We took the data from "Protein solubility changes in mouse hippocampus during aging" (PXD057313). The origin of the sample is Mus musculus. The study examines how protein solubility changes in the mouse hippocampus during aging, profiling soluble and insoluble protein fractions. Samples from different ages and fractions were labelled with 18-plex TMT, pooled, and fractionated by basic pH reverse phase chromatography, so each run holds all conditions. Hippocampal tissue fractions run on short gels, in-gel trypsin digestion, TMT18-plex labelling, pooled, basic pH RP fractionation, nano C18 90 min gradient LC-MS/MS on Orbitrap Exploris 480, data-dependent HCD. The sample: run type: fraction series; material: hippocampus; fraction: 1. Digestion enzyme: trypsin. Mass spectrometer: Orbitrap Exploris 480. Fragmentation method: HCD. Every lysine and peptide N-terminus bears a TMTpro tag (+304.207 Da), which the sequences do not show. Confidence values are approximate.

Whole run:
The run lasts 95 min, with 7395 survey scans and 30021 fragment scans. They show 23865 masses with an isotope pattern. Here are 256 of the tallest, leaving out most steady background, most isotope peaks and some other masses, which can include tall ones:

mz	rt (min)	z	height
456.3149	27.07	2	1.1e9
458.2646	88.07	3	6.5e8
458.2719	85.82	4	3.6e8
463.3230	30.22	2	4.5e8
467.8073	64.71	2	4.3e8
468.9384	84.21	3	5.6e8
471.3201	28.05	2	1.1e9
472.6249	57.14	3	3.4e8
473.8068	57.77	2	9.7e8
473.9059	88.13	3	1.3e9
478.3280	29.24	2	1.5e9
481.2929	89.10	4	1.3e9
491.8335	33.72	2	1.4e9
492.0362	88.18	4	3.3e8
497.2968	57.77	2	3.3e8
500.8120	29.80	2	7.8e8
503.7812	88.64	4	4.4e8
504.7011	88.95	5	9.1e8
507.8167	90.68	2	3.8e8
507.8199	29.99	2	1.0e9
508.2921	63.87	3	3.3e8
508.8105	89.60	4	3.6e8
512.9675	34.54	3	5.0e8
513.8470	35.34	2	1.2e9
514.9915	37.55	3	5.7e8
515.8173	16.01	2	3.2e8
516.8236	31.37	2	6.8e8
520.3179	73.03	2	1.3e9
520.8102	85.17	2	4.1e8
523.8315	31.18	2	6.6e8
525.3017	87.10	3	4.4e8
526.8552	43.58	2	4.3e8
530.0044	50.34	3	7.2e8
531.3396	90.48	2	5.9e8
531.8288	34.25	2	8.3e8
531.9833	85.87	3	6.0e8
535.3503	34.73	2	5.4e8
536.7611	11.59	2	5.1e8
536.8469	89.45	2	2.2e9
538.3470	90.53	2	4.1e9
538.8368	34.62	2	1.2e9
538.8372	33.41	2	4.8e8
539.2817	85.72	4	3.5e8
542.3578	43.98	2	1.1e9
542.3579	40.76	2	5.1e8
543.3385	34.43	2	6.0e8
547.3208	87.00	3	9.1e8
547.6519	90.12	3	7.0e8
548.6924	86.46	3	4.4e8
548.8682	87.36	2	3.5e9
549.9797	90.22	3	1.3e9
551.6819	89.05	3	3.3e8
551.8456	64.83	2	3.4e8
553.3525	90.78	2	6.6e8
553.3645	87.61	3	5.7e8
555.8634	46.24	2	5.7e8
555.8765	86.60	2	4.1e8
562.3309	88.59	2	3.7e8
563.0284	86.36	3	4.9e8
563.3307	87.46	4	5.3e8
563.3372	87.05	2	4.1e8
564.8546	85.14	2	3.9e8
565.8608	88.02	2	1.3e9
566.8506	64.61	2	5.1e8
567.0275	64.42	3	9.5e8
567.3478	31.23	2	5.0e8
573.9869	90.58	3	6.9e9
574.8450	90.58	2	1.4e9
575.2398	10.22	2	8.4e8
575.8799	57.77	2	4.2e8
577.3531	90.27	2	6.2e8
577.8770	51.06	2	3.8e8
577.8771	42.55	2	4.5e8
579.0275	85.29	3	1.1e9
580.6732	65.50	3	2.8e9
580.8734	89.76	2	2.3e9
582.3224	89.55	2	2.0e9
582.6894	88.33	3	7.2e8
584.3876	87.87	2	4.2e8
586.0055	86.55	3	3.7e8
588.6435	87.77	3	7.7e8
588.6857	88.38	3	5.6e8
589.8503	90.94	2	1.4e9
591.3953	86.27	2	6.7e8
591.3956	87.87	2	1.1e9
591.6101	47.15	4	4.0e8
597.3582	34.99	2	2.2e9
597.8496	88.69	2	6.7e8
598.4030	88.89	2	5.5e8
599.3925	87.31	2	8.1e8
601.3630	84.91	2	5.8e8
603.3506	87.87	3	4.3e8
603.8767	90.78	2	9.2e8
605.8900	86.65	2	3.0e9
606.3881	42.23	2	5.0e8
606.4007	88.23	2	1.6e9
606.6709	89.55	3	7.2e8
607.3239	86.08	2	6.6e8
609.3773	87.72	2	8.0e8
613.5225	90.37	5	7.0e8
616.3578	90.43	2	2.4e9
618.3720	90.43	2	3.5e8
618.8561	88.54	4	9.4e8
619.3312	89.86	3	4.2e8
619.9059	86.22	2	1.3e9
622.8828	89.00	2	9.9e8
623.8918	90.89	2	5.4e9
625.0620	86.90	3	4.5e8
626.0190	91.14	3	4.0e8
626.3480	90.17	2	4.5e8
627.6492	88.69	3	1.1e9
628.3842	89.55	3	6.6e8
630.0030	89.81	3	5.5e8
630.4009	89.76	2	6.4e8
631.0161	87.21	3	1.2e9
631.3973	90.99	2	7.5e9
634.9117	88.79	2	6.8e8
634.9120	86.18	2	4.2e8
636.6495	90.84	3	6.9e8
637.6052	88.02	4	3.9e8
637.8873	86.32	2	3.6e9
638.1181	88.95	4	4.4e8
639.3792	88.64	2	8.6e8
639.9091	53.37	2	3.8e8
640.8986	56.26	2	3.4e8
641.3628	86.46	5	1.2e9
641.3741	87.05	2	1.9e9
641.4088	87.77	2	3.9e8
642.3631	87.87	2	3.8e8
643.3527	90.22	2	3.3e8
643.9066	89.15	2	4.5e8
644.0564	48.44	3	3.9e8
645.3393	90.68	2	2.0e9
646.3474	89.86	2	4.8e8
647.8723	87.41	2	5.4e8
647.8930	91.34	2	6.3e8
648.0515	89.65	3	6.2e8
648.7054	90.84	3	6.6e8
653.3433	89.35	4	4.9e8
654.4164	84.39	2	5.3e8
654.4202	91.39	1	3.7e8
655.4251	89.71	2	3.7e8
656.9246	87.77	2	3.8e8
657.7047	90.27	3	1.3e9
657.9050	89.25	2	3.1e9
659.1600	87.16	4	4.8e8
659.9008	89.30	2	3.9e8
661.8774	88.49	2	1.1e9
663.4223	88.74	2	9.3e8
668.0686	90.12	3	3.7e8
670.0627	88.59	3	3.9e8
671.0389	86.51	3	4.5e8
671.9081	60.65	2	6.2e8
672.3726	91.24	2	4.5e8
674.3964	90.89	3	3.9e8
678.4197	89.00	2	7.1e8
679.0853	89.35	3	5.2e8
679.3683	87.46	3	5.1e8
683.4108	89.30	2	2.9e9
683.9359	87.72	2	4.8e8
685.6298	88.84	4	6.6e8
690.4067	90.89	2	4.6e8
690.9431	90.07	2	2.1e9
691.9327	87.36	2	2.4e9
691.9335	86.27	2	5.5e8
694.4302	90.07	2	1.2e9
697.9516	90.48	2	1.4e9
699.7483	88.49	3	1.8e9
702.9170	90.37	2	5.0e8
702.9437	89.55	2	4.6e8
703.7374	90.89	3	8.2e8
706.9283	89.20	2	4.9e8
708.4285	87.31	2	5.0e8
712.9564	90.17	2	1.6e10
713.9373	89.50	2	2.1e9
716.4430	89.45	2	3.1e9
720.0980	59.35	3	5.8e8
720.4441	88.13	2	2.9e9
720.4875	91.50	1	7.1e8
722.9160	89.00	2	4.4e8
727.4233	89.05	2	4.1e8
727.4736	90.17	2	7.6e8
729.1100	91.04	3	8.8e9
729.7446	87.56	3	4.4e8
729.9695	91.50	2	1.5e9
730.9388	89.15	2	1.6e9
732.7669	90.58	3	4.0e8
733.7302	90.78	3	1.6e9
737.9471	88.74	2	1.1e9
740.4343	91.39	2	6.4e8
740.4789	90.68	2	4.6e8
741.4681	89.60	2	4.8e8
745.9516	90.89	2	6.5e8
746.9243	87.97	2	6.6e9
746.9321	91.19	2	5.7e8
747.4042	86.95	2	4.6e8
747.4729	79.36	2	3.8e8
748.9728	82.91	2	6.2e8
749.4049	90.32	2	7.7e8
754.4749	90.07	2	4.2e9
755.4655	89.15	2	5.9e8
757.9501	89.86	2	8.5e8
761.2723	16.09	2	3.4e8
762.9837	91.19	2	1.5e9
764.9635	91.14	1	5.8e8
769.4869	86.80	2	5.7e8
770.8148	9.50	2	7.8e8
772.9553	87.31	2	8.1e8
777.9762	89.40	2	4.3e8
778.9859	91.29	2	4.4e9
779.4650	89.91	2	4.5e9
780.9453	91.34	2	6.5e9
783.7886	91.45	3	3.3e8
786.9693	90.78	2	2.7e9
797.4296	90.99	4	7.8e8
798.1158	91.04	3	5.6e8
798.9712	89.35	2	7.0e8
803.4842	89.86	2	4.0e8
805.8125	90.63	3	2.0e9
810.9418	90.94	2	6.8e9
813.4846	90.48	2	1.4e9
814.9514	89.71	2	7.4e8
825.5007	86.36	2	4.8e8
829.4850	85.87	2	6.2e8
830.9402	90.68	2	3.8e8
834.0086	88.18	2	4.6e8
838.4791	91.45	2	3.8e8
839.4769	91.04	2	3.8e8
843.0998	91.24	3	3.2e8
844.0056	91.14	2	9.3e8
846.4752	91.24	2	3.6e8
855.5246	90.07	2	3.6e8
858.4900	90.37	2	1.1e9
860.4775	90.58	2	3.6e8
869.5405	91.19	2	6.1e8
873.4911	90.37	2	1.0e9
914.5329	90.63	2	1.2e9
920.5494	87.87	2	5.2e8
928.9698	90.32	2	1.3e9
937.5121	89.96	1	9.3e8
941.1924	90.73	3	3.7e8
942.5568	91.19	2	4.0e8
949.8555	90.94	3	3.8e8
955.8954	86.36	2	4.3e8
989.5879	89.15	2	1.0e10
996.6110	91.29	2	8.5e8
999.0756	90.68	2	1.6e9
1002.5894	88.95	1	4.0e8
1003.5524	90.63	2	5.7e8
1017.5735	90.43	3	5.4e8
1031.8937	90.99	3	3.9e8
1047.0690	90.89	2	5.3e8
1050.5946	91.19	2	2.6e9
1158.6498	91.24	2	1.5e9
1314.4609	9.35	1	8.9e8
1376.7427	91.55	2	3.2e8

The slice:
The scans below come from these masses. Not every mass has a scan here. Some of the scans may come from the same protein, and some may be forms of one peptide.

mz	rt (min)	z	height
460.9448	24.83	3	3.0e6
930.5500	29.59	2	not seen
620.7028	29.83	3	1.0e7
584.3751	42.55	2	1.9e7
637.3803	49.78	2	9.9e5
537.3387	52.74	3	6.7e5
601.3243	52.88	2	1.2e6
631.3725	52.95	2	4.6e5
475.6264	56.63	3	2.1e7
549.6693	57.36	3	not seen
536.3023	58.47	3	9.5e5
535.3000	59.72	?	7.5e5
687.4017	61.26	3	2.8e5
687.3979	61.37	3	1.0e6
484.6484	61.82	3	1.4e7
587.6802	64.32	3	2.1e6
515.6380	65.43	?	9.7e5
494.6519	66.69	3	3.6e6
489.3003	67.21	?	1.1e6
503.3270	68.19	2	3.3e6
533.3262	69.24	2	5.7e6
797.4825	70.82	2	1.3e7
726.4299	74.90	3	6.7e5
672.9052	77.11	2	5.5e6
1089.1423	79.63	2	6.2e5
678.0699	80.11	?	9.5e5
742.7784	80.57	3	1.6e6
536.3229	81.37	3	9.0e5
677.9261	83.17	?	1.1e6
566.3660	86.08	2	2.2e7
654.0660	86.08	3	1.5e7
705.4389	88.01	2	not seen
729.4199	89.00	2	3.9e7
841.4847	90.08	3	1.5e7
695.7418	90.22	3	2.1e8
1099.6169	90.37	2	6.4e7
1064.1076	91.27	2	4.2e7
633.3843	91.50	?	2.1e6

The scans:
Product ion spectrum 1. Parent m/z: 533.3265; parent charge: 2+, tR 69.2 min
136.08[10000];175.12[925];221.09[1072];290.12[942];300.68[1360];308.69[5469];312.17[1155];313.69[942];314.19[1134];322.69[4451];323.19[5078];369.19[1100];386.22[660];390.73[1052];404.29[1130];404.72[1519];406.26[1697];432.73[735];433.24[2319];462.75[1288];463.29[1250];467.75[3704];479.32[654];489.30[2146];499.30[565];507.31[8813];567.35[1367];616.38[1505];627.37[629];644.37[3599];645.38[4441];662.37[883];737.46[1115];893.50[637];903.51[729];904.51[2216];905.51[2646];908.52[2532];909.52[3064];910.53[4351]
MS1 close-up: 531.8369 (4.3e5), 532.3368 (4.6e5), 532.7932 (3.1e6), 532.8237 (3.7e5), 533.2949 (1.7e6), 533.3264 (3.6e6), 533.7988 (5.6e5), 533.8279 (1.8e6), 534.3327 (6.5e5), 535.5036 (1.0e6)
Identified fragments: 175.12 = y1, 386.22 = y4, 499.30 = y5, 662.37 = y6, 404.29 = b1, 567.35 = b2, 737.46 = b4, 312.17 = y3-NH3, 369.19 = y4-NH3, 136.08 = Y immonium
Peptide matches:
1. VYLGPGR | 99%
From: Plexin-B1 (Plxnb1, Q8CJH3)

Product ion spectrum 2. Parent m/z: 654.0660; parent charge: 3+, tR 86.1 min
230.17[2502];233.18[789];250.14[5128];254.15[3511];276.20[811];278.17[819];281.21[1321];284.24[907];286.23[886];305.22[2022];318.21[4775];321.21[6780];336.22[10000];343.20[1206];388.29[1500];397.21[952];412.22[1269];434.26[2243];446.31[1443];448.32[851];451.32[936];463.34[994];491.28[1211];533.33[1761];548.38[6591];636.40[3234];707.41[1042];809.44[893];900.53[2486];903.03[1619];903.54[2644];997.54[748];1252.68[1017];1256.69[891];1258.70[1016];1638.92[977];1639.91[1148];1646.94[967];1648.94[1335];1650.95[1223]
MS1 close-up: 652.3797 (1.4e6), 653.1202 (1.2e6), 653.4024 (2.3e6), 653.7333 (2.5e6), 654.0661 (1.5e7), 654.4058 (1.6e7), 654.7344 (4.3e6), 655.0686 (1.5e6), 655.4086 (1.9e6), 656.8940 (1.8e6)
Identified fragments: 451.32 = y1, 548.38 = y2, 434.26 = b1, 533.33 = b2, 809.44 = b4, 305.22 = cleaved tag
Peptide matches:
1. EVFENGKPK | 99%
From: Serine/threonine-protein phosphatase 2B catalytic subunit gamma isoform (Ppp3cc, P48455)

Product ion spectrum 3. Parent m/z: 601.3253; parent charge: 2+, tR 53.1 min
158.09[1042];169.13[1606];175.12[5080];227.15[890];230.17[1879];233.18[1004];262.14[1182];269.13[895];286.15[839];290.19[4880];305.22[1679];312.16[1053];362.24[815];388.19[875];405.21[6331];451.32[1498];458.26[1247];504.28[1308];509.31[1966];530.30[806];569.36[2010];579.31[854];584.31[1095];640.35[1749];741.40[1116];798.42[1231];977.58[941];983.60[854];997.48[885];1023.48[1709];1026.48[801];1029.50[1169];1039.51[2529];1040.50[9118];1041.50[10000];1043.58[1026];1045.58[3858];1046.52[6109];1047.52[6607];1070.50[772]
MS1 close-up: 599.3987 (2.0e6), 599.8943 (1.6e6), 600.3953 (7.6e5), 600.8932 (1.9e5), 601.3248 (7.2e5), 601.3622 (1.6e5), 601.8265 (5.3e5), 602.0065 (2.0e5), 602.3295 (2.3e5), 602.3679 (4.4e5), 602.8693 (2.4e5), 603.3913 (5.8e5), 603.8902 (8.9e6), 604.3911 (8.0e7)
Identified fragments: 175.12 = y1, 362.24 = b1, 509.31 = b2, 640.35 = b3, 741.40 = b4, 798.42 = b5, 158.09 = y1-NH3, 286.15 = y2-NH3, 305.22 = cleaved tag
Peptide matches:
1. GFMTGTQR | 99%
From: AT-rich interaction domain 1B (Arid1b, A0A338P6U8)

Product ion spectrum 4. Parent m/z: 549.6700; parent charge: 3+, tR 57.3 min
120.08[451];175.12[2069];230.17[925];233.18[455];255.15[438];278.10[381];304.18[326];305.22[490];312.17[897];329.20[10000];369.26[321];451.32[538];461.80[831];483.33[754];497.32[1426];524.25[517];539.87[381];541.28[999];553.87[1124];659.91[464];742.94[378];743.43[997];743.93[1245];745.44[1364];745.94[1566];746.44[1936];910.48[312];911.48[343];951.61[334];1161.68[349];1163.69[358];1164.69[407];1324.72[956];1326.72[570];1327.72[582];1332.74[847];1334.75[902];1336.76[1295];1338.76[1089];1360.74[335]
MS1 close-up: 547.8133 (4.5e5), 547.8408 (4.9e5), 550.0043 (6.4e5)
Identified fragments: 175.12 = y1, 329.20 = y3, 541.28 = y5, 910.48 = y9, 369.26 = b1++, 461.80 = b3++, 497.32 = b4++, 553.87 = b5++, 659.91 = b7++, 255.15 = y2-NH3, 312.17 = y3-NH3, 524.25 = y5-NH3, 305.22 = cleaved tag, 911.48 = y9 13C
Peptide matches:
1. KANAIPDGPR | 99%
From: Tyrosine--tRNA ligase, mitochondrial (Yars2, Q8BYL4)

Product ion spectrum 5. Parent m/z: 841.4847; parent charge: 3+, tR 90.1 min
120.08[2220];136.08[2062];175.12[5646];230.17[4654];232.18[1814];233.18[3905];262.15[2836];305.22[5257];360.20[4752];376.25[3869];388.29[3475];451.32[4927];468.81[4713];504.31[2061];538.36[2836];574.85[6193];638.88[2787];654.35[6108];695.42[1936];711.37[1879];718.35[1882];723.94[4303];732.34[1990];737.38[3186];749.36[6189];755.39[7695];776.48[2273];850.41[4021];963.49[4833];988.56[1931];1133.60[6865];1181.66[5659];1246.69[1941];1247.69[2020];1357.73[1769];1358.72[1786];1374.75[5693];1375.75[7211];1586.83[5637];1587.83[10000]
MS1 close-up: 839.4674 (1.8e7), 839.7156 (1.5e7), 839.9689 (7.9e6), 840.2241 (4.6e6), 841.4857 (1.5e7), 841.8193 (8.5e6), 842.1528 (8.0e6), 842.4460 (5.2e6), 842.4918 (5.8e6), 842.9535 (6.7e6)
Identified fragments: 175.12 = y1, 360.20 = y3, 749.36 = y6, 850.41 = y7, 963.49 = y8, 1133.60 = y10, 1246.69 = y11, 1374.75 = y12, 1586.83 = y14, 376.25 = b1, 504.31 = b3, 468.81 = b4++, 574.85 = b6++, 638.88 = b7++, 695.42 = b8++, 723.94 = b9++, 732.34 = y6-NH3, 1357.73 = y12-NH3, 136.08 = Y immonium, 305.22 = cleaved tag, 1247.69 = y11 13C, 1358.72 = y12-NH3 13C, 1375.75 = y12 13C, 1587.83 = y14 13C
Peptide matches:
1. AGAKPDQIGIITPYEGQR | 99%
From: Regulator of nonsense transcripts 1 (Upf1, Q9EPU0)

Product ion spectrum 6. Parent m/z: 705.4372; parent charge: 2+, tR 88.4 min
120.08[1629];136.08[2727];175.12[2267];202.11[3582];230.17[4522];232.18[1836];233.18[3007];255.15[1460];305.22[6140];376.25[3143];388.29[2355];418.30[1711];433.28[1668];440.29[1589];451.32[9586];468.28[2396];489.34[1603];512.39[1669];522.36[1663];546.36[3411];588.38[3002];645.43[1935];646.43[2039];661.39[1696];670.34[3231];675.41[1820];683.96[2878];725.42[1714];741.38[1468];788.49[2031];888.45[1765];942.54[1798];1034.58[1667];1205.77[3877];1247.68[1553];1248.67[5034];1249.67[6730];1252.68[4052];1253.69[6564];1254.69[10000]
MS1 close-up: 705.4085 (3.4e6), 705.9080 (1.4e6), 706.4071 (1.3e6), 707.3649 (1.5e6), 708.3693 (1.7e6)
Identified fragments: 451.32 = y1, 433.28 = b1, 546.36 = b2, 661.39 = b3, 942.54 = b6-NH3, 305.22 = cleaved tag
Peptide matches:
1. QLDAINK | 55%
2. QLDALNK | 30%
From: Liprin-alpha-2 (Ppfia2, Q8BSS9) (or a close relative)

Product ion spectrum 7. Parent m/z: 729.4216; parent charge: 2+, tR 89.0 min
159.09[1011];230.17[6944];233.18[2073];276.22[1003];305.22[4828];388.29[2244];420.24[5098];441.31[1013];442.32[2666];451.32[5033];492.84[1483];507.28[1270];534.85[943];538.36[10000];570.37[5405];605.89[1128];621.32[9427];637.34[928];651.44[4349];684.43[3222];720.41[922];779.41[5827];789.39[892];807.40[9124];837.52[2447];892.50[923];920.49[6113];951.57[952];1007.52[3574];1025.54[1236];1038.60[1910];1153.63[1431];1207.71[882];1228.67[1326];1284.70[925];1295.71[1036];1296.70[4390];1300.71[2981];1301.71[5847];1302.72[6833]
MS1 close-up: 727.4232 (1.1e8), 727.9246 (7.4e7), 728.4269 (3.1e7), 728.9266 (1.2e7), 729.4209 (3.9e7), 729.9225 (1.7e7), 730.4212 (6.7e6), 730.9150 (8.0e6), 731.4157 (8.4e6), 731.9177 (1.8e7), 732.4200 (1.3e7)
Identified fragments: 451.32 = y1, 538.36 = y2, 651.44 = y3, 837.52 = y4, 951.57 = y5, 1038.60 = y6, 420.24 = b1, 507.28 = b2, 621.32 = b3, 807.40 = b4, 920.49 = b5, 1007.52 = b6, 789.39 = b4-H2O, 779.41 = a4, 892.50 = a5, 720.41 = prec-H2O++, 159.09 = W immonium, 305.22 = cleaved tag
Peptide matches:
1. DSNWISK | 99%
From: Transferrin receptor protein 1 (Tfrc, Q62351)

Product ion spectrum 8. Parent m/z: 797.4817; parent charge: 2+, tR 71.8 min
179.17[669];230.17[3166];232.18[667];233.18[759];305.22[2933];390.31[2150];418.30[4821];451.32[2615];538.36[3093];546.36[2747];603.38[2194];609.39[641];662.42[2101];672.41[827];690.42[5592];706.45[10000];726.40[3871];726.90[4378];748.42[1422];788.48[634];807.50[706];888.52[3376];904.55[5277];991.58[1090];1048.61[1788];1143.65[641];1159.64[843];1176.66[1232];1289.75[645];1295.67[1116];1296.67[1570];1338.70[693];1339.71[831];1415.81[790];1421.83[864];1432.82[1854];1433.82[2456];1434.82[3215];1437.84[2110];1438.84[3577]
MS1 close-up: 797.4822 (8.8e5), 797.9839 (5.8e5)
Identified fragments: 451.32 = y1, 538.36 = y2, 609.39 = y3, 706.45 = y4, 807.50 = y5, 904.55 = y6, 991.58 = y7, 1048.61 = y8, 1176.66 = y9, 418.30 = b1, 546.36 = b2, 603.38 = b3, 690.42 = b4, 888.52 = b6, 1143.65 = b9, 1159.64 = y9-NH3, 672.41 = b4-H2O, 390.31 = a1, 662.42 = a4, 788.48 = prec-H2O++, 305.22 = cleaved tag
Peptide matches:
1. IQGSPTPASK | 99%
From: Caskin-1 (Caskin1, Q6P9K8)

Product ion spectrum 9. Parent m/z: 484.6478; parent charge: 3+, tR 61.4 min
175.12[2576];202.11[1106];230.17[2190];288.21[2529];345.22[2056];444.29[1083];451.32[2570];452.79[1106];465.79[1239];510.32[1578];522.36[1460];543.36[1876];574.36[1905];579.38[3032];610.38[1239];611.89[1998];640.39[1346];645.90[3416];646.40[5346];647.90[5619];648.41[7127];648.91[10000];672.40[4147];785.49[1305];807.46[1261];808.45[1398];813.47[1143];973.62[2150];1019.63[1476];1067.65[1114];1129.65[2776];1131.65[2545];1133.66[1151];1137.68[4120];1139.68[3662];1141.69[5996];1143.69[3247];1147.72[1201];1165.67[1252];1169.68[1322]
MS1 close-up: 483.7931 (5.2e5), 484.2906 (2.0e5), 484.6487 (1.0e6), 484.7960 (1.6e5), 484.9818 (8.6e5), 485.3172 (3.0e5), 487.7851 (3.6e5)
Identified fragments: 451.32 = y1, 522.36 = y2, 579.38 = y3, 345.22 = b3++, 465.79 = b6++, 543.36 = b2-NH3, 672.40 = b3-NH3, 785.49 = b4-NH3
Peptide matches:
1. RVELAGAK | 99%
From: Septin-9 (Septin9, Q80UG5)

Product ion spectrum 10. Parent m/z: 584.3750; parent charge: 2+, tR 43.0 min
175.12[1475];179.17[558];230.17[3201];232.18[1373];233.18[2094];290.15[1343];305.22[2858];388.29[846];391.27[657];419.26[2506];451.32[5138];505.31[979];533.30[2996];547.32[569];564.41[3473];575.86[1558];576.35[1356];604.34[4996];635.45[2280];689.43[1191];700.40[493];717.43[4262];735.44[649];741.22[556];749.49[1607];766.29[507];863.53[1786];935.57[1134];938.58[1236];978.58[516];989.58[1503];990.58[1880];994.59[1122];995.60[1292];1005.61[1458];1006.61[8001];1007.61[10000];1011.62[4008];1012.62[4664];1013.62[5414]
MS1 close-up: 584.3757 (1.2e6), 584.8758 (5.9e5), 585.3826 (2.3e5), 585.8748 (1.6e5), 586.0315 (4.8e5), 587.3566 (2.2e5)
Identified fragments: 451.32 = y1, 564.41 = y2, 635.45 = y3, 749.49 = y5, 419.26 = b2, 533.30 = b4, 604.34 = b5, 717.43 = b6, 391.27 = a2, 505.31 = a4, 576.35 = a5, 689.43 = a6, 575.86 = prec-NH3++, 305.22 = cleaved tag
Peptide matches:
1. GGGGALK | 95%
From: Uncharacterized protein (9030612E09Rik, Q8CE20)

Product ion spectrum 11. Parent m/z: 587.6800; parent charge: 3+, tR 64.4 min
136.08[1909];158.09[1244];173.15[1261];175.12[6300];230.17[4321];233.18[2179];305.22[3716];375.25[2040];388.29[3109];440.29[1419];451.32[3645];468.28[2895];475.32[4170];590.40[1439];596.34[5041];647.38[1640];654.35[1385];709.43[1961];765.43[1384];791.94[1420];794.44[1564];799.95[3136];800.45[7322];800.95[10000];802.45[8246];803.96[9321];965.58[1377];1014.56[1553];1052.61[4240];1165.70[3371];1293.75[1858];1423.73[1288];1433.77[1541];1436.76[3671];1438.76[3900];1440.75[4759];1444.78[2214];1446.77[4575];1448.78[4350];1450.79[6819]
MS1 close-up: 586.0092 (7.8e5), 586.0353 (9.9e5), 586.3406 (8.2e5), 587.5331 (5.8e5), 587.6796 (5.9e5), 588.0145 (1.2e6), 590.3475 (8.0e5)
Identified fragments: 175.12 = y1, 375.25 = y4++, 965.58 = y6, 1052.61 = y7, 1165.70 = y8, 1293.75 = y9, 647.38 = y9++, 468.28 = b1, 596.34 = b2, 709.43 = b3, 158.09 = y1-NH3, 590.40 = y2-NH3, 440.29 = a1, 136.08 = Y immonium, 305.22 = cleaved tag
Peptide matches:
1. YQLSSEAAKR | 99%
From: Vacuolar protein sorting-associated protein 45 (Vps45, P97390)

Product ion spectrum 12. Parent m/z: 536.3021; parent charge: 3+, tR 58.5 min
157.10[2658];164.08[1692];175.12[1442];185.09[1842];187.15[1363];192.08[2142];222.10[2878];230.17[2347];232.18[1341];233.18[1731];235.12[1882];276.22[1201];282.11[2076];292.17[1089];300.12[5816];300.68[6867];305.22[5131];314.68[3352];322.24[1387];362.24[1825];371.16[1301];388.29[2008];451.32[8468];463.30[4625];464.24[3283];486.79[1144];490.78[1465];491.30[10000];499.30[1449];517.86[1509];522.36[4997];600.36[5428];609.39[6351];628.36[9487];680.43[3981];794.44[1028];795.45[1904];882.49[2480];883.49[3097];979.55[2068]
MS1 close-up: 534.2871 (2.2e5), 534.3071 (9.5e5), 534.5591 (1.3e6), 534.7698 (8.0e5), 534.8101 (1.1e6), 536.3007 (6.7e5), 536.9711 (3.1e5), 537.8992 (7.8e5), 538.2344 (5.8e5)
Identified fragments: 451.32 = y1, 522.36 = y2, 609.39 = y3, 680.43 = y4, 795.45 = y5, 882.49 = y6, 979.55 = y7, 491.30 = b1, 628.36 = b2, 314.68 = b2++, 464.24 = b5++, 794.44 = b4-H2O, 463.30 = a1, 600.36 = a2, 157.10 = internal PS-CO, 185.09 = internal PS, 235.12 = internal HP, 282.11 = internal PSD-H2O, 300.12 = internal PSD, 371.16 = internal PSDA, 305.22 = cleaved tag
Peptide matches:
1. WHPSDASAK | 99%
From: Tuftelin-interacting protein 11 (Tfip11, Q9ERA6)

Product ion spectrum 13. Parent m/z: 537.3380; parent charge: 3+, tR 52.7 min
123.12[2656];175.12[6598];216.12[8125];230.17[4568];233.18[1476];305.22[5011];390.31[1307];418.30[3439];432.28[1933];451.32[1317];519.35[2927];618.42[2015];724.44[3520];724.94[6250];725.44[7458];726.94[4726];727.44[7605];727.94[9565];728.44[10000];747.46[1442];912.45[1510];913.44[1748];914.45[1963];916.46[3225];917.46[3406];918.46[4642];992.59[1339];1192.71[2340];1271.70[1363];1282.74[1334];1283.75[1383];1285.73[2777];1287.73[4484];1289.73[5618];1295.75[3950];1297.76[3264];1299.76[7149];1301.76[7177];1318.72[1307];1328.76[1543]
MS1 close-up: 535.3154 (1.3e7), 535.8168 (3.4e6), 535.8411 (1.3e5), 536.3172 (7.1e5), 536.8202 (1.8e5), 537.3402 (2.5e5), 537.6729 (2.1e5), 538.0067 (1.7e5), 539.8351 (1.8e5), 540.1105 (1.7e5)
Identified fragments: 175.12 = y1, 432.28 = y4++, 992.59 = y5, 1192.71 = y7, 418.30 = b1, 519.35 = b2, 618.42 = b3, 747.46 = b4, 390.31 = a1, 305.22 = cleaved tag
Peptide matches:
1. ITVEQQKR | 98%
From: Ras-related protein Rab-8A (Rab8a, P55258)

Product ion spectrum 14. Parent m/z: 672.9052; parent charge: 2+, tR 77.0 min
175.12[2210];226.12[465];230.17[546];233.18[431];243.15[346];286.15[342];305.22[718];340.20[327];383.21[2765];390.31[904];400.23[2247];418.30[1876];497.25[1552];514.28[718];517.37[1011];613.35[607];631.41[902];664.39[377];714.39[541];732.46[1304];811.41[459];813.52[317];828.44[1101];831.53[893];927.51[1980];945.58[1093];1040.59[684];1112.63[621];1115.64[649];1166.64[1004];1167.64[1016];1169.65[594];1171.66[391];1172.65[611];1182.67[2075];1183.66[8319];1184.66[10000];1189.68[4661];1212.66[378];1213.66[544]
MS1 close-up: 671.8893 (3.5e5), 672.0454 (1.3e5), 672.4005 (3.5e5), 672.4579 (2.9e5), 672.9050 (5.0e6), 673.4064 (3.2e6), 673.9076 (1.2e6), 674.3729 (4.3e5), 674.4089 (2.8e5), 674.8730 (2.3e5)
Identified fragments: 175.12 = y1, 400.23 = y4, 514.28 = y5, 613.35 = y6, 714.39 = y7, 828.44 = y8, 927.51 = y9, 418.30 = b1, 517.37 = b2, 631.41 = b3, 732.46 = b4, 831.53 = b5, 945.58 = b6, 286.15 = y3-NH3, 383.21 = y4-NH3, 497.25 = y5-NH3, 811.41 = y8-NH3, 813.52 = b5-H2O, 390.31 = a1, 664.39 = prec-NH3++, 226.12 = internal PGA, 305.22 = cleaved tag
Peptide matches:
1. LVNTVNPGAR | 99%
From: Regulator of nonsense transcripts 1 (Upf1, Q9EPU0)

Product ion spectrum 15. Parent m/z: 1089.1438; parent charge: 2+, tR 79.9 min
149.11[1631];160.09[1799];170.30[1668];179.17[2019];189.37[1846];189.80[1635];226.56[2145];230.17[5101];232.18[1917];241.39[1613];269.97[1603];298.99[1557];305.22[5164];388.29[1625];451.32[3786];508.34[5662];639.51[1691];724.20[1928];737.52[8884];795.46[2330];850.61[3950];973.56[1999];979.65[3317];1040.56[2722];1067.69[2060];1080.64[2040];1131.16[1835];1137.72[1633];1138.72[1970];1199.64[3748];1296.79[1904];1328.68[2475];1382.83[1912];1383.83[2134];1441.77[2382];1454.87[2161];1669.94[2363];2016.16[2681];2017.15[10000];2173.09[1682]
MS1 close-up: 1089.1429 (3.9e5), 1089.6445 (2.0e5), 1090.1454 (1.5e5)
Identified fragments: 451.32 = y1, 508.34 = y2, 795.46 = y5, 1040.56 = y8, 737.52 = b1, 850.61 = b2, 979.65 = b3, 1137.72 = b5, 1382.83 = b8, 1669.94 = b11, 1080.64 = prec-NH3++, 305.22 = cleaved tag, 1138.72 = b5 13C, 1383.83 = b8 13C
Peptide matches:
1. KLESASASASEGK | 99%
From: Caskin-1 (Caskin1, Q6P9K8)

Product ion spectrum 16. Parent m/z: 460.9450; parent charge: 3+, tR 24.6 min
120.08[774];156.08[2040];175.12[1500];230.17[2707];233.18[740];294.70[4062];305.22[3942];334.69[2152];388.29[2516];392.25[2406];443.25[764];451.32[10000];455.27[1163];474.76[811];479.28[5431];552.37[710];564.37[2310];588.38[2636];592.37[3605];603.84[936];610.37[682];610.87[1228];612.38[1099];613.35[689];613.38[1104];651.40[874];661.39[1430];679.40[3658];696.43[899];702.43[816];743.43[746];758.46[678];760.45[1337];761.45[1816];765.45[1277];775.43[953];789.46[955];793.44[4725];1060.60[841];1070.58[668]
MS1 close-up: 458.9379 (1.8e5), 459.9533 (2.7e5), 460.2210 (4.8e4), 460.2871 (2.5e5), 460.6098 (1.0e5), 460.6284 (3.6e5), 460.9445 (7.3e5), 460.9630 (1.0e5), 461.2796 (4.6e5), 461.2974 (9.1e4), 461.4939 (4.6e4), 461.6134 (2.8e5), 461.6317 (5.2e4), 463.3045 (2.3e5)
Identified fragments: 156.08 = y1, 588.38 = y2, 294.70 = y2++, 789.46 = y4, 392.25 = b1, 592.37 = b3, 793.44 = b5, 613.38 = b6++, 775.43 = b5-H2O, 564.37 = a3, 765.45 = a5, 455.27 = prec-NH3+++, 305.22 = cleaved tag
Peptide matches:
1. SLSNSKH | 85%
From: Cyclin-dependent kinase 14 (Cdk14, O35495)

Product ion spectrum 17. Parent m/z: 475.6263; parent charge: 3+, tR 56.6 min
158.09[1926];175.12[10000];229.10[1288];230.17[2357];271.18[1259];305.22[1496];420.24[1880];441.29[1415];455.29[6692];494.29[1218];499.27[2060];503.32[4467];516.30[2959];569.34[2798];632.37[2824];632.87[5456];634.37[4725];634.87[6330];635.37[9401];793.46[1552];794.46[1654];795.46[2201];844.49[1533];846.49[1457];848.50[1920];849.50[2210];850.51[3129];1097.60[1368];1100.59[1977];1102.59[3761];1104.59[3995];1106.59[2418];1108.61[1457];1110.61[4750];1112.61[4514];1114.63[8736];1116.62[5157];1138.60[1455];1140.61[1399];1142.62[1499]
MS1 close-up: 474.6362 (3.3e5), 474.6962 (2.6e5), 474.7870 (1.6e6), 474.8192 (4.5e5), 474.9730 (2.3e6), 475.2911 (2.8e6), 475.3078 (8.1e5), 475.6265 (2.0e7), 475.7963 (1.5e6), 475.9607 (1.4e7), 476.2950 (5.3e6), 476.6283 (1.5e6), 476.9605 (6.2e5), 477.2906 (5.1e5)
Identified fragments: 175.12 = y1, 516.30 = y4, 503.32 = y6++, 420.24 = b1, 455.29 = b3++, 569.34 = b5++, 158.09 = y1-NH3, 271.18 = y2-NH3, 499.27 = y4-NH3, 305.22 = cleaved tag
Peptide matches:
1. DGKPMLR | 95%
From: Serine-threonine kinase receptor-associated protein (Strap, Q9Z1Z2)

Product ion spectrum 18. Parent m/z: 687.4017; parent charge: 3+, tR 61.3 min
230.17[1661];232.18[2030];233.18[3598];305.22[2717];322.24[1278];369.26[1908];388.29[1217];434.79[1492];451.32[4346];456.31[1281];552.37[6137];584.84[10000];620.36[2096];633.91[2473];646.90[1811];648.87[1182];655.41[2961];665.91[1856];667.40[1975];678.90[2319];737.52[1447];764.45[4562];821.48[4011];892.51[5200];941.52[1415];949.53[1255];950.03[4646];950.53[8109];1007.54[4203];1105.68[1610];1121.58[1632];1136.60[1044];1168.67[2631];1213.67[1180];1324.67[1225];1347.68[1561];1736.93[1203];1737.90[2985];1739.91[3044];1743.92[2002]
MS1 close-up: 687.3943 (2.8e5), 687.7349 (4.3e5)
Identified fragments: 451.32 = y1, 552.37 = y2, 667.40 = y3, 764.45 = y4, 821.48 = y5, 892.51 = y6, 1007.54 = y7, 1121.58 = y8, 737.52 = b1, 369.26 = b1++, 434.79 = b2++, 1168.67 = b5, 584.84 = b5++, 620.36 = b6++, 648.87 = b7++, 305.22 = cleaved tag
Peptide matches:
1. KMANDAGPDTK | 90%
From: ATP-dependent RNA helicase DDX18 (Ddx18, Q8K363)

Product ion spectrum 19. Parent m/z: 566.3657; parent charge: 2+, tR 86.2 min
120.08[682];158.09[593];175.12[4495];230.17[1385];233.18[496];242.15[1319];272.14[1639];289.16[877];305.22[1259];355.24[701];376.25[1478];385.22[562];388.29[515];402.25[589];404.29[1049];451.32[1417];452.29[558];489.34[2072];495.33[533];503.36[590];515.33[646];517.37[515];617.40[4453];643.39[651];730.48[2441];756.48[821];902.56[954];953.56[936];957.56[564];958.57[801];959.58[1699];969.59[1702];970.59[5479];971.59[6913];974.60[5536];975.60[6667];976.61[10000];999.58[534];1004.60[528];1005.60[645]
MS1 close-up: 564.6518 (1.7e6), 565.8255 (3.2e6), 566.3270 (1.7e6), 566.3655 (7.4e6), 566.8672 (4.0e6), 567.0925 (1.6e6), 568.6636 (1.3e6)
Identified fragments: 175.12 = y1, 289.16 = y2, 402.25 = y3, 515.33 = y4, 643.39 = y5, 756.48 = y6, 376.25 = b1, 489.34 = b2, 617.40 = b3, 730.48 = b4, 158.09 = y1-NH3, 272.14 = y2-NH3, 385.22 = y3-NH3, 355.24 = internal IQI, 305.22 = cleaved tag
Peptide matches:
1. AIQIINR | 99%
From: Serine/threonine-protein kinase mTOR (Mtor, Q9JLN9)

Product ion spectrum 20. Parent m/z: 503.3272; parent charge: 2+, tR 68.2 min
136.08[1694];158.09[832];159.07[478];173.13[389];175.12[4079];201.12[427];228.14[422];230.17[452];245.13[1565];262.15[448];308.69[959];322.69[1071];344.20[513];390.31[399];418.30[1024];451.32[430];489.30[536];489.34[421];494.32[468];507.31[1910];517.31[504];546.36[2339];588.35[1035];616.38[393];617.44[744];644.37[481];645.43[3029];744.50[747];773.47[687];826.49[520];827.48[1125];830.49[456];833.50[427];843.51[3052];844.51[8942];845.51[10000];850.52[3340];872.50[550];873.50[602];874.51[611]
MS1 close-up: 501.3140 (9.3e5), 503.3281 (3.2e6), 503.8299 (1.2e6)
Identified fragments: 175.12 = y1, 262.15 = y2, 517.31 = y5, 588.35 = y6, 418.30 = b1, 489.34 = b2, 546.36 = b3, 645.43 = b4, 744.50 = b5, 158.09 = y1-NH3, 245.13 = y2-NH3, 344.20 = y3-NH3, 390.31 = a1, 617.44 = a4, 494.32 = prec-H2O++, 228.14 = internal AGV
Peptide matches:
1. LAGVVSR | 99%
From: Pleckstrin homology domain-containing family G member 5 (Plekhg5, Q66T02)

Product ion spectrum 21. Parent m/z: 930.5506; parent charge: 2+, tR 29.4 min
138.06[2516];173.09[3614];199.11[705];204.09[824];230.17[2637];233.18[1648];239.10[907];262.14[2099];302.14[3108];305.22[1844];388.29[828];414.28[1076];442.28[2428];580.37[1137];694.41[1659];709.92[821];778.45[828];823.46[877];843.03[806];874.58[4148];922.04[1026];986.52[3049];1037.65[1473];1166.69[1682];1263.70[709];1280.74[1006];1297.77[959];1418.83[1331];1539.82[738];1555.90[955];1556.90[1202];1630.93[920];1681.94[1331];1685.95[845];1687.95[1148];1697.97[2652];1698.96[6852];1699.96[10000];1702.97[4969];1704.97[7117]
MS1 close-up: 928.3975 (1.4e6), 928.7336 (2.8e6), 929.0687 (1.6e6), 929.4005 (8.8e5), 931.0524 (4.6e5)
Identified fragments: 580.37 = y2, 694.41 = y3, 823.46 = y4, 986.52 = y5, 1418.83 = y6, 709.92 = y6++, 442.28 = b1, 874.58 = b2, 1037.65 = b3, 1166.69 = b4, 1280.74 = b5, 1263.70 = b5-NH3, 414.28 = a1, 922.04 = prec-NH3++, 305.22 = cleaved tag
Peptide matches:
1. HKYENKE | 99%
From: Cytochrome b-c1 complex subunit 9 (Uqcr10, Q8R1I1)

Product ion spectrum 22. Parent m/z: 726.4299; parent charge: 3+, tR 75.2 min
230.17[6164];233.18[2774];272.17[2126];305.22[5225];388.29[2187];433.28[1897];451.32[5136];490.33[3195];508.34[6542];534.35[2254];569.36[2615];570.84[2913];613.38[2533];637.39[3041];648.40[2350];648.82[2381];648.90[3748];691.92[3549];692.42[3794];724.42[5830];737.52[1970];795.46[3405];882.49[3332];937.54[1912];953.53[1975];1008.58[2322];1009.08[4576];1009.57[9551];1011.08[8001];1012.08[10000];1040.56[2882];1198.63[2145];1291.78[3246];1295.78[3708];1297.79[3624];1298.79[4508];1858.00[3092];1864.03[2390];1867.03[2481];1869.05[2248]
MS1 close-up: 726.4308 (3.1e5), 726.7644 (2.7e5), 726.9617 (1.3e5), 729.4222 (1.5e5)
Same neutral mass as scan 15, at another charge, but 5 min earlier. The peaks in common include that scan's b1, y1, y2, y5 and y8.
Identified fragments: 451.32 = y1, 508.34 = y2, 637.39 = y3, 724.42 = y4, 795.46 = y5, 882.49 = y6, 953.53 = y7, 1040.56 = y8, 1198.63 = y10, 737.52 = b1, 490.33 = b3++, 569.36 = b5++, 1295.78 = b7, 648.40 = b7++, 691.92 = b8++, 305.22 = cleaved tag, 692.42 = b8++ 13C
Peptide matches:
1. KLESASASASEGK | 99%
From: Caskin-1 (Caskin1, Q6P9K8)

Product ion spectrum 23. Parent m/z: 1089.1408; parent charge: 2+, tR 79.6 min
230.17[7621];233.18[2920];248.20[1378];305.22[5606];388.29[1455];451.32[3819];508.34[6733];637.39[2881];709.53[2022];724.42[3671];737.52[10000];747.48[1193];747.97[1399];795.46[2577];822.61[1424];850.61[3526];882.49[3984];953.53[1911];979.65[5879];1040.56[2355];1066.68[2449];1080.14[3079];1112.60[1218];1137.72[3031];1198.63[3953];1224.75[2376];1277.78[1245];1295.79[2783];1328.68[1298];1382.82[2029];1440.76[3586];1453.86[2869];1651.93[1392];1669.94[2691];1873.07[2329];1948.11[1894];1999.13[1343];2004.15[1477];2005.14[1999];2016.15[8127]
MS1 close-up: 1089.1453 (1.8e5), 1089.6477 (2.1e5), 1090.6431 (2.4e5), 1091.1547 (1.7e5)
Same neutral mass as scan 22, at another charge, but 4 min later. Shared peaks include that scan's y2, y3, y4, y5, y6, y7, y8 and y10.
Identified fragments: 451.32 = y1, 508.34 = y2, 637.39 = y3, 724.42 = y4, 795.46 = y5, 882.49 = y6, 953.53 = y7, 1040.56 = y8, 1198.63 = y10, 1440.76 = y12, 737.52 = b1, 850.61 = b2, 979.65 = b3, 1066.68 = b4, 1137.72 = b5, 1224.75 = b6, 1295.79 = b7, 1382.82 = b8, 1453.86 = b9, 1669.94 = b11, 1277.78 = b7-H2O, 1651.93 = b11-H2O, 709.53 = a1, 822.61 = a2, 1080.14 = prec-H2O++, 305.22 = cleaved tag
Peptide matches:
1. KLESASASASEGK | 99%
From: Caskin-1 (Caskin1, Q6P9K8)

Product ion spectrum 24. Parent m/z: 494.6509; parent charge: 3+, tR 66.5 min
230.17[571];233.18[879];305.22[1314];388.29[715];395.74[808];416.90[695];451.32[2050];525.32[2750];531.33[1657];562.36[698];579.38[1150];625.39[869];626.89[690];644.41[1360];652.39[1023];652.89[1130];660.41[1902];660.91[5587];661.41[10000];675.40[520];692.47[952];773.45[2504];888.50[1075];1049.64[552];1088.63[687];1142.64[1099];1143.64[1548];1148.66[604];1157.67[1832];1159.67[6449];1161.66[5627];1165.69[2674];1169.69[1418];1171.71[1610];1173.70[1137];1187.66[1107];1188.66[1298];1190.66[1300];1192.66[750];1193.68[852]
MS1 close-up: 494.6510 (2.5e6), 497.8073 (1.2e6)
Identified fragments: 451.32 = y1, 579.38 = y2, 692.47 = y3, 395.74 = b4++, 562.36 = y2-NH3, 531.33 = b2-NH3, 644.41 = b3-NH3, 773.45 = b4-NH3, 305.22 = cleaved tag
Peptide matches:
1. SRLELQK | 95%
From: Structural maintenance of chromosomes protein 3 (Smc3, Q9CW03)

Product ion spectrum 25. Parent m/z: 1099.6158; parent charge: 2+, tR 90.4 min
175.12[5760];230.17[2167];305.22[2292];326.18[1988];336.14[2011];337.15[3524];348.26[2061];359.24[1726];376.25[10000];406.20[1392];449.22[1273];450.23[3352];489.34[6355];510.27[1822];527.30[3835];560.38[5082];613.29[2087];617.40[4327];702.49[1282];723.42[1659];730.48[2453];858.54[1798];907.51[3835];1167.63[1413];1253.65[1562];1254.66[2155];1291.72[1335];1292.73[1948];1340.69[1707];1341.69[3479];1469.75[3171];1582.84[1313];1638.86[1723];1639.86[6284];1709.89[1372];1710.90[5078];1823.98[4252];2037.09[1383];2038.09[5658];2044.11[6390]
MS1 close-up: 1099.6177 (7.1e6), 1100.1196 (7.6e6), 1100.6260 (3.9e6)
Identified fragments: 175.12 = y1, 527.30 = y5, 723.42 = y7, 907.51 = y9, 1253.65 = y13, 1340.69 = y14, 1638.86 = y17, 1709.89 = y18, 376.25 = b1, 489.34 = b2, 560.38 = b3, 617.40 = b4, 730.48 = b5, 858.54 = b6, 1291.72 = b11, 326.18 = y3-NH3, 510.27 = y5-NH3, 348.26 = a1, 702.49 = a5, 305.22 = cleaved tag, 1254.66 = y13 13C, 1292.73 = b11 13C
Peptide matches:
1. ALAGLQSSSATPSPVPSPAR | 99%
From: Caskin-1 (Caskin1, Q6P9K8)

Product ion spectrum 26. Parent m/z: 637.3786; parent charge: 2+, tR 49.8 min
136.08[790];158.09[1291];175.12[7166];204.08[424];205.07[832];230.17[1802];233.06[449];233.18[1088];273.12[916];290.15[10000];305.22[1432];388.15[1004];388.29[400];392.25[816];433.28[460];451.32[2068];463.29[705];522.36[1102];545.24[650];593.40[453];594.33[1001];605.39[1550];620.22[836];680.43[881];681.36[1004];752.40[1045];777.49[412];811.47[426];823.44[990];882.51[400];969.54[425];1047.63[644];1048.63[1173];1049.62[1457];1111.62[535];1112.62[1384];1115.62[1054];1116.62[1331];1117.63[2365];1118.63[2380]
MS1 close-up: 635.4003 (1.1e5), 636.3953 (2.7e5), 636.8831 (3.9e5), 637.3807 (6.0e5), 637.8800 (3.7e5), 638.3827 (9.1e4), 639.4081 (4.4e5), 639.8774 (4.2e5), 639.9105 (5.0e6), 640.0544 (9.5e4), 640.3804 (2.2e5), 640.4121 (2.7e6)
Identified fragments: 451.32 = y1, 522.36 = y2, 593.40 = y3, 680.43 = y4, 882.51 = y6, 392.25 = b1, 594.33 = b3, 681.36 = b4, 752.40 = b5, 823.44 = b6, 305.22 = cleaved tag
Peptide matches:
1. SMASAAK | 90%
2. SAMSAAK | 5%
From: Cytochrome c oxidase subunit 6A2, mitochondrial (Cox6a2, P43023)

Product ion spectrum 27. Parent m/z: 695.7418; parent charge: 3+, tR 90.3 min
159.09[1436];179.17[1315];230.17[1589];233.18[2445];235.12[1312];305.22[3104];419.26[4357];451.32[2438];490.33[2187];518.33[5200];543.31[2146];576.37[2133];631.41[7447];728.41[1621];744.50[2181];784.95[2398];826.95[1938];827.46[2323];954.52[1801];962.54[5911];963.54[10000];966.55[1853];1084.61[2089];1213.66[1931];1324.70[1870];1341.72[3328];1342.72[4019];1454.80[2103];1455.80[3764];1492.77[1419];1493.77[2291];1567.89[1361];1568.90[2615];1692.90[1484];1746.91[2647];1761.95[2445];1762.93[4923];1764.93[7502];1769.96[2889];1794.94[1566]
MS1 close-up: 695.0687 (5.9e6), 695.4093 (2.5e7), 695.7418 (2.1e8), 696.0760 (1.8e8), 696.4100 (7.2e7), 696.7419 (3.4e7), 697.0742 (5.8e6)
Identified fragments: 451.32 = y1, 1084.61 = y6, 1213.66 = y7, 1341.72 = y8, 1454.80 = y9, 1567.89 = y10, 419.26 = b1, 518.33 = b2, 631.41 = b3, 744.50 = b4, 1324.70 = y8-NH3, 490.33 = a2, 305.22 = cleaved tag, 1342.72 = y8 13C
Peptide matches:
1. NVLIQESENFRK | 99%
From: Liprin-alpha-2 (Ppfia2, Q8BSS9)

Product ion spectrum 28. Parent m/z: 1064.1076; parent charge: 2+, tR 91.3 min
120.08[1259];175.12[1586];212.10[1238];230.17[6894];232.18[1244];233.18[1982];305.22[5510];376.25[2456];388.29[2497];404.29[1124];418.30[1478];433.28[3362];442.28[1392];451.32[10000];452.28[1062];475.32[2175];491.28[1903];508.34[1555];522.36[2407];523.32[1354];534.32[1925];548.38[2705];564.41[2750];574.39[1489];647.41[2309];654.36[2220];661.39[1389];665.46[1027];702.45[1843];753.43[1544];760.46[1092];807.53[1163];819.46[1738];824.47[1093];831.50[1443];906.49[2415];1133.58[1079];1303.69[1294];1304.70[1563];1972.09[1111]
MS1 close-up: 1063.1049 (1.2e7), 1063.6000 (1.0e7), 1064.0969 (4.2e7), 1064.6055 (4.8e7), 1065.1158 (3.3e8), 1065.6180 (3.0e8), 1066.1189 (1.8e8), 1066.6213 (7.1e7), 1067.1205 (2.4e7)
Identified fragments: 451.32 = y1, 376.25 = b1, 491.28 = b2, 661.39 = b4, 760.46 = b5, 831.50 = b6, 305.22 = cleaved tag
Peptide matches:
1. ADIGVAMGIVGSDVSK | 75%
From: Sodium/potassium-transporting ATPase subunit alpha-1 (Atp1a1, Q8VDN2), if the peptide is right

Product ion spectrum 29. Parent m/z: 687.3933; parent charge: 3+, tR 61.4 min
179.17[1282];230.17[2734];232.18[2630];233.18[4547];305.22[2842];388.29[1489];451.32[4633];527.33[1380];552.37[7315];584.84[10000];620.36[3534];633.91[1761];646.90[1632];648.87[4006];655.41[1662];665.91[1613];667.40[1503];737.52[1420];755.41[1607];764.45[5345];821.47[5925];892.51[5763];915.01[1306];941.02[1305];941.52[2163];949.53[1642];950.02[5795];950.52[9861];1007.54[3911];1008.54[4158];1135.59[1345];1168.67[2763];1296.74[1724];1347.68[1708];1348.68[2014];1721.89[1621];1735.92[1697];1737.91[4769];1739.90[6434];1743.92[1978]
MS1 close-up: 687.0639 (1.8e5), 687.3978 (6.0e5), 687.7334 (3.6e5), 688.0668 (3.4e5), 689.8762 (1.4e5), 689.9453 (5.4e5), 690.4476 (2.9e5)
Same precursor as scan 18 and at about the same time. Shared peaks include that scan's b7++, y1, y2, y3, y4, y5, y6 and y7.
Identified fragments: 451.32 = y1, 552.37 = y2, 667.40 = y3, 764.45 = y4, 821.47 = y5, 892.51 = y6, 1007.54 = y7, 737.52 = b1, 527.33 = b4++, 1168.67 = b5, 584.84 = b5++, 620.36 = b6++, 1296.74 = b7, 648.87 = b7++, 305.22 = cleaved tag, 1008.54 = y7 13C
Peptide matches:
1. KMANDAGPDTK | 90%
From: ATP-dependent RNA helicase DDX18 (Ddx18, Q8K363)

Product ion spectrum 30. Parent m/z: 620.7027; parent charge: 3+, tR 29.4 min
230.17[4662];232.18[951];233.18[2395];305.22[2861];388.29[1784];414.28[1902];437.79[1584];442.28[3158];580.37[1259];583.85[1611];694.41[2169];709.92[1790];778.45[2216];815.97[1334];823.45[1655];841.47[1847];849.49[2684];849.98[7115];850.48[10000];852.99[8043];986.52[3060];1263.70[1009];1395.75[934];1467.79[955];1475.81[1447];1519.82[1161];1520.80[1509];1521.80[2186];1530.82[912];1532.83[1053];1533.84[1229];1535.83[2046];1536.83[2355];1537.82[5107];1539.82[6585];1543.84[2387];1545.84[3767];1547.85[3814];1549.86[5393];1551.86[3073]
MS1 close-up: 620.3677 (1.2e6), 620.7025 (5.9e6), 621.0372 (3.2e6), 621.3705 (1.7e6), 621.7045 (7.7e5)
Same neutral mass as scan 21, in a different charge state and at about the same time. Shared peaks include that scan's b1, y2, y3, y4, y5 and y6++.
Identified fragments: 580.37 = y2, 694.41 = y3, 823.45 = y4, 986.52 = y5, 709.92 = y6++, 442.28 = b1, 437.79 = b2++, 583.85 = b4++, 1263.70 = b5-NH3, 414.28 = a1, 305.22 = cleaved tag
Peptide matches:
1. HKYENKE | 99%
From: Cytochrome b-c1 complex subunit 9 (Uqcr10, Q8R1I1)

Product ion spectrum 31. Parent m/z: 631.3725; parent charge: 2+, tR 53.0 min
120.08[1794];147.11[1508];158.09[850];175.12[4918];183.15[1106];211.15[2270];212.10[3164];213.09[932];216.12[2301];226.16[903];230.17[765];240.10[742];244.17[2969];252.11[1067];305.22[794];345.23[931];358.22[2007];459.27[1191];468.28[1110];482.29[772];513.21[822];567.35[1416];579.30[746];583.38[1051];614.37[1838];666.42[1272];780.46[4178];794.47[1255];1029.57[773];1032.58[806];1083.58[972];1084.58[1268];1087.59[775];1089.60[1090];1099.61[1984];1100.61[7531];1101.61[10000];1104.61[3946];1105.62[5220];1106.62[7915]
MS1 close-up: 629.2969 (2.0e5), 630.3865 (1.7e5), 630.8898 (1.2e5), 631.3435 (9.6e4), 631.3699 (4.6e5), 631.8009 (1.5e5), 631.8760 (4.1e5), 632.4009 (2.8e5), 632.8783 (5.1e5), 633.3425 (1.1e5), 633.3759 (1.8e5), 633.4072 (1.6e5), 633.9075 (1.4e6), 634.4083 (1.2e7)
Identified fragments: 175.12 = y1, 345.23 = y3, 482.29 = y4, 794.47 = y7, 468.28 = b1, 567.35 = b2, 666.42 = b3, 780.46 = b4, 459.27 = b5++, 158.09 = y1-NH3, 579.30 = y5-NH3, 305.22 = cleaved tag
Peptide matches:
1. YVVNHLGR | 99%
From: NADH dehydrogenase [ubiquinone] 1 alpha subcomplex subunit 9, mitochondrial (Ndufa9, Q9DC69)

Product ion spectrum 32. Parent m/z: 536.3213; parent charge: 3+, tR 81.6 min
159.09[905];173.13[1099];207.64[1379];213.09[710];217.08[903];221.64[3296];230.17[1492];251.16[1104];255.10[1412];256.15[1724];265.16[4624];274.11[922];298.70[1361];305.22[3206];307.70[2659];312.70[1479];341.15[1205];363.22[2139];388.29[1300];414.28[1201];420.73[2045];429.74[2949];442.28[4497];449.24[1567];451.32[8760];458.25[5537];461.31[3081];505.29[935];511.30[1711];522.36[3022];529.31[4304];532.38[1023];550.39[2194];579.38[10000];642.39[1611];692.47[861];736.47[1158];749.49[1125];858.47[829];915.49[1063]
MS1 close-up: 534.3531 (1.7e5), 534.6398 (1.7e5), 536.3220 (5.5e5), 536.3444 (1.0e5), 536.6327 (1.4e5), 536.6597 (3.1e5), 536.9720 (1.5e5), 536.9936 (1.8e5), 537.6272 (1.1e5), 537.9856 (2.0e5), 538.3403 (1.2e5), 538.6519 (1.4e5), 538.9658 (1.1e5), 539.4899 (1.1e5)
Identified fragments: 451.32 = y1, 522.36 = y2, 579.38 = y3, 692.47 = y4, 749.49 = y5, 442.28 = b1, 221.64 = b1++, 529.31 = b2, 265.16 = b2++, 642.39 = b3, 858.47 = b5, 429.74 = b5++, 915.49 = b6, 458.25 = b6++, 511.30 = b2-H2O, 256.15 = b2-H2O++, 312.70 = b3-H2O++, 363.22 = b4-H2O++, 420.73 = b5-H2O++, 449.24 = b6-H2O++, 414.28 = a1, 217.08 = internal TD, 274.11 = internal TDG, 305.22 = cleaved tag
Peptide matches:
1. HSLTDGLGAK | 99%
From: FAT atypical cadherin 1 (Fat1, A0A1L1SQU7)

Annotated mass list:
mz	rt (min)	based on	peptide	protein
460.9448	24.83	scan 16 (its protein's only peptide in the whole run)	SLSNSKH	Cdk14 (rests on one peptide)
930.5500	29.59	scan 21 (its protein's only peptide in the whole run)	HKYENKE	Uqcr10 (rests on one peptide)
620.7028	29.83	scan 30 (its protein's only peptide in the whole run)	HKYENKE	Uqcr10 (rests on one peptide)
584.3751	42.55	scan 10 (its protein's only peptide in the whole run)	GGGGALK	Uncharacterized protein (Q8CE20) (rests on one peptide)
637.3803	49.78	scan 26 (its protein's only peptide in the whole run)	SMASAAK	Cox6a2 (rests on one peptide)
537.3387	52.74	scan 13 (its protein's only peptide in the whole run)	ITVEQQKR	Rab8a (rests on one peptide)
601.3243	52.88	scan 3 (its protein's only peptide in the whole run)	GFMTGTQR	Arid1b (rests on one peptide)
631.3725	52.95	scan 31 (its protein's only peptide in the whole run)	YVVNHLGR	Ndufa9 (rests on one peptide)
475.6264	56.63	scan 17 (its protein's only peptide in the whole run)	DGKPMLR	Strap (rests on one peptide)
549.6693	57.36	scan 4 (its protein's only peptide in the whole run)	KANAIPDGPR	Yars2 (rests on one peptide)
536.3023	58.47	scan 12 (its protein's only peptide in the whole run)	WHPSDASAK	Tfip11 (rests on one peptide)
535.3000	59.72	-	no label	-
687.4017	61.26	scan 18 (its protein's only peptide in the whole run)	KMANDAGPDTK	Ddx18 (rests on one peptide)
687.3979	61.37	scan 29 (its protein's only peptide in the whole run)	KMANDAGPDTK	Ddx18 (rests on one peptide)
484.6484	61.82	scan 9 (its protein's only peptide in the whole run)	RVELAGAK	Septin9 (rests on one peptide)
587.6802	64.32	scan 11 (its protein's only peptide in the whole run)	YQLSSEAAKR	Vps45 (rests on one peptide)
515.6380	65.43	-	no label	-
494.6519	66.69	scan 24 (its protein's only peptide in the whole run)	SRLELQK	Smc3 (rests on one peptide)
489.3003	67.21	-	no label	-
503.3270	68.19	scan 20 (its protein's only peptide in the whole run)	LAGVVSR	Plekhg5 (rests on one peptide)
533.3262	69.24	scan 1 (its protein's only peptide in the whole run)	VYLGPGR	Plxnb1 (rests on one peptide)
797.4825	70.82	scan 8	IQGSPTPASK	Caskin1
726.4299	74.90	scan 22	KLESASASASEGK	Caskin1
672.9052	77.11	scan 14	LVNTVNPGAR	Upf1
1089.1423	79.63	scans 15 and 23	KLESASASASEGK	Caskin1
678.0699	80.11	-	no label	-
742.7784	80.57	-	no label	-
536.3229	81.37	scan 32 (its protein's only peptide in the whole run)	HSLTDGLGAK	Fat1 (rests on one peptide)
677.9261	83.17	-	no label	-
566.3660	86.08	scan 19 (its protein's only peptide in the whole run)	AIQIINR	Mtor (rests on one peptide)
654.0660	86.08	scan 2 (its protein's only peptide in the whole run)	EVFENGKPK	Ppp3cc (rests on one peptide)
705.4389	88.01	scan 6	QLDAINK (I or L uncertain)	Ppfia2 (or a close relative)
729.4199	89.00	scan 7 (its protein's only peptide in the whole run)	DSNWISK	Tfrc (rests on one peptide)
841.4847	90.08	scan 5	AGAKPDQIGIITPYEGQR	Upf1
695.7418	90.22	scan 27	NVLIQESENFRK	Ppfia2
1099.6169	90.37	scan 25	ALAGLQSSSATPSPVPSPAR	Caskin1
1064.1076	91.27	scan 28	ADIGVAMGIVGSDVSK (uncertain)	Atp1a1, if the peptide is right
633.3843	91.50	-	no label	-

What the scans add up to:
- Scans 5 and 14: 2 peptides of Regulator of nonsense transcripts 1 (Upf1, Q9EPU0). These scans cover residues 789-806 and 925-934 of its 1124 residues.
- Scans 6 and 27: 2 peptides of Liprin-alpha-2 (Ppfia2, Q8BSS9). These scans cover residues 495-506 and 656-662 of its 1257 residues. 1 of the peptides could also come from a close relative.
- Scans 8, 15, 22, 23 and 25: 3 peptides of Caskin-1 (Caskin1, Q6P9K8). These scans cover residues 464-476, 1241-1250 and 1288-1307 of its 1431 residues.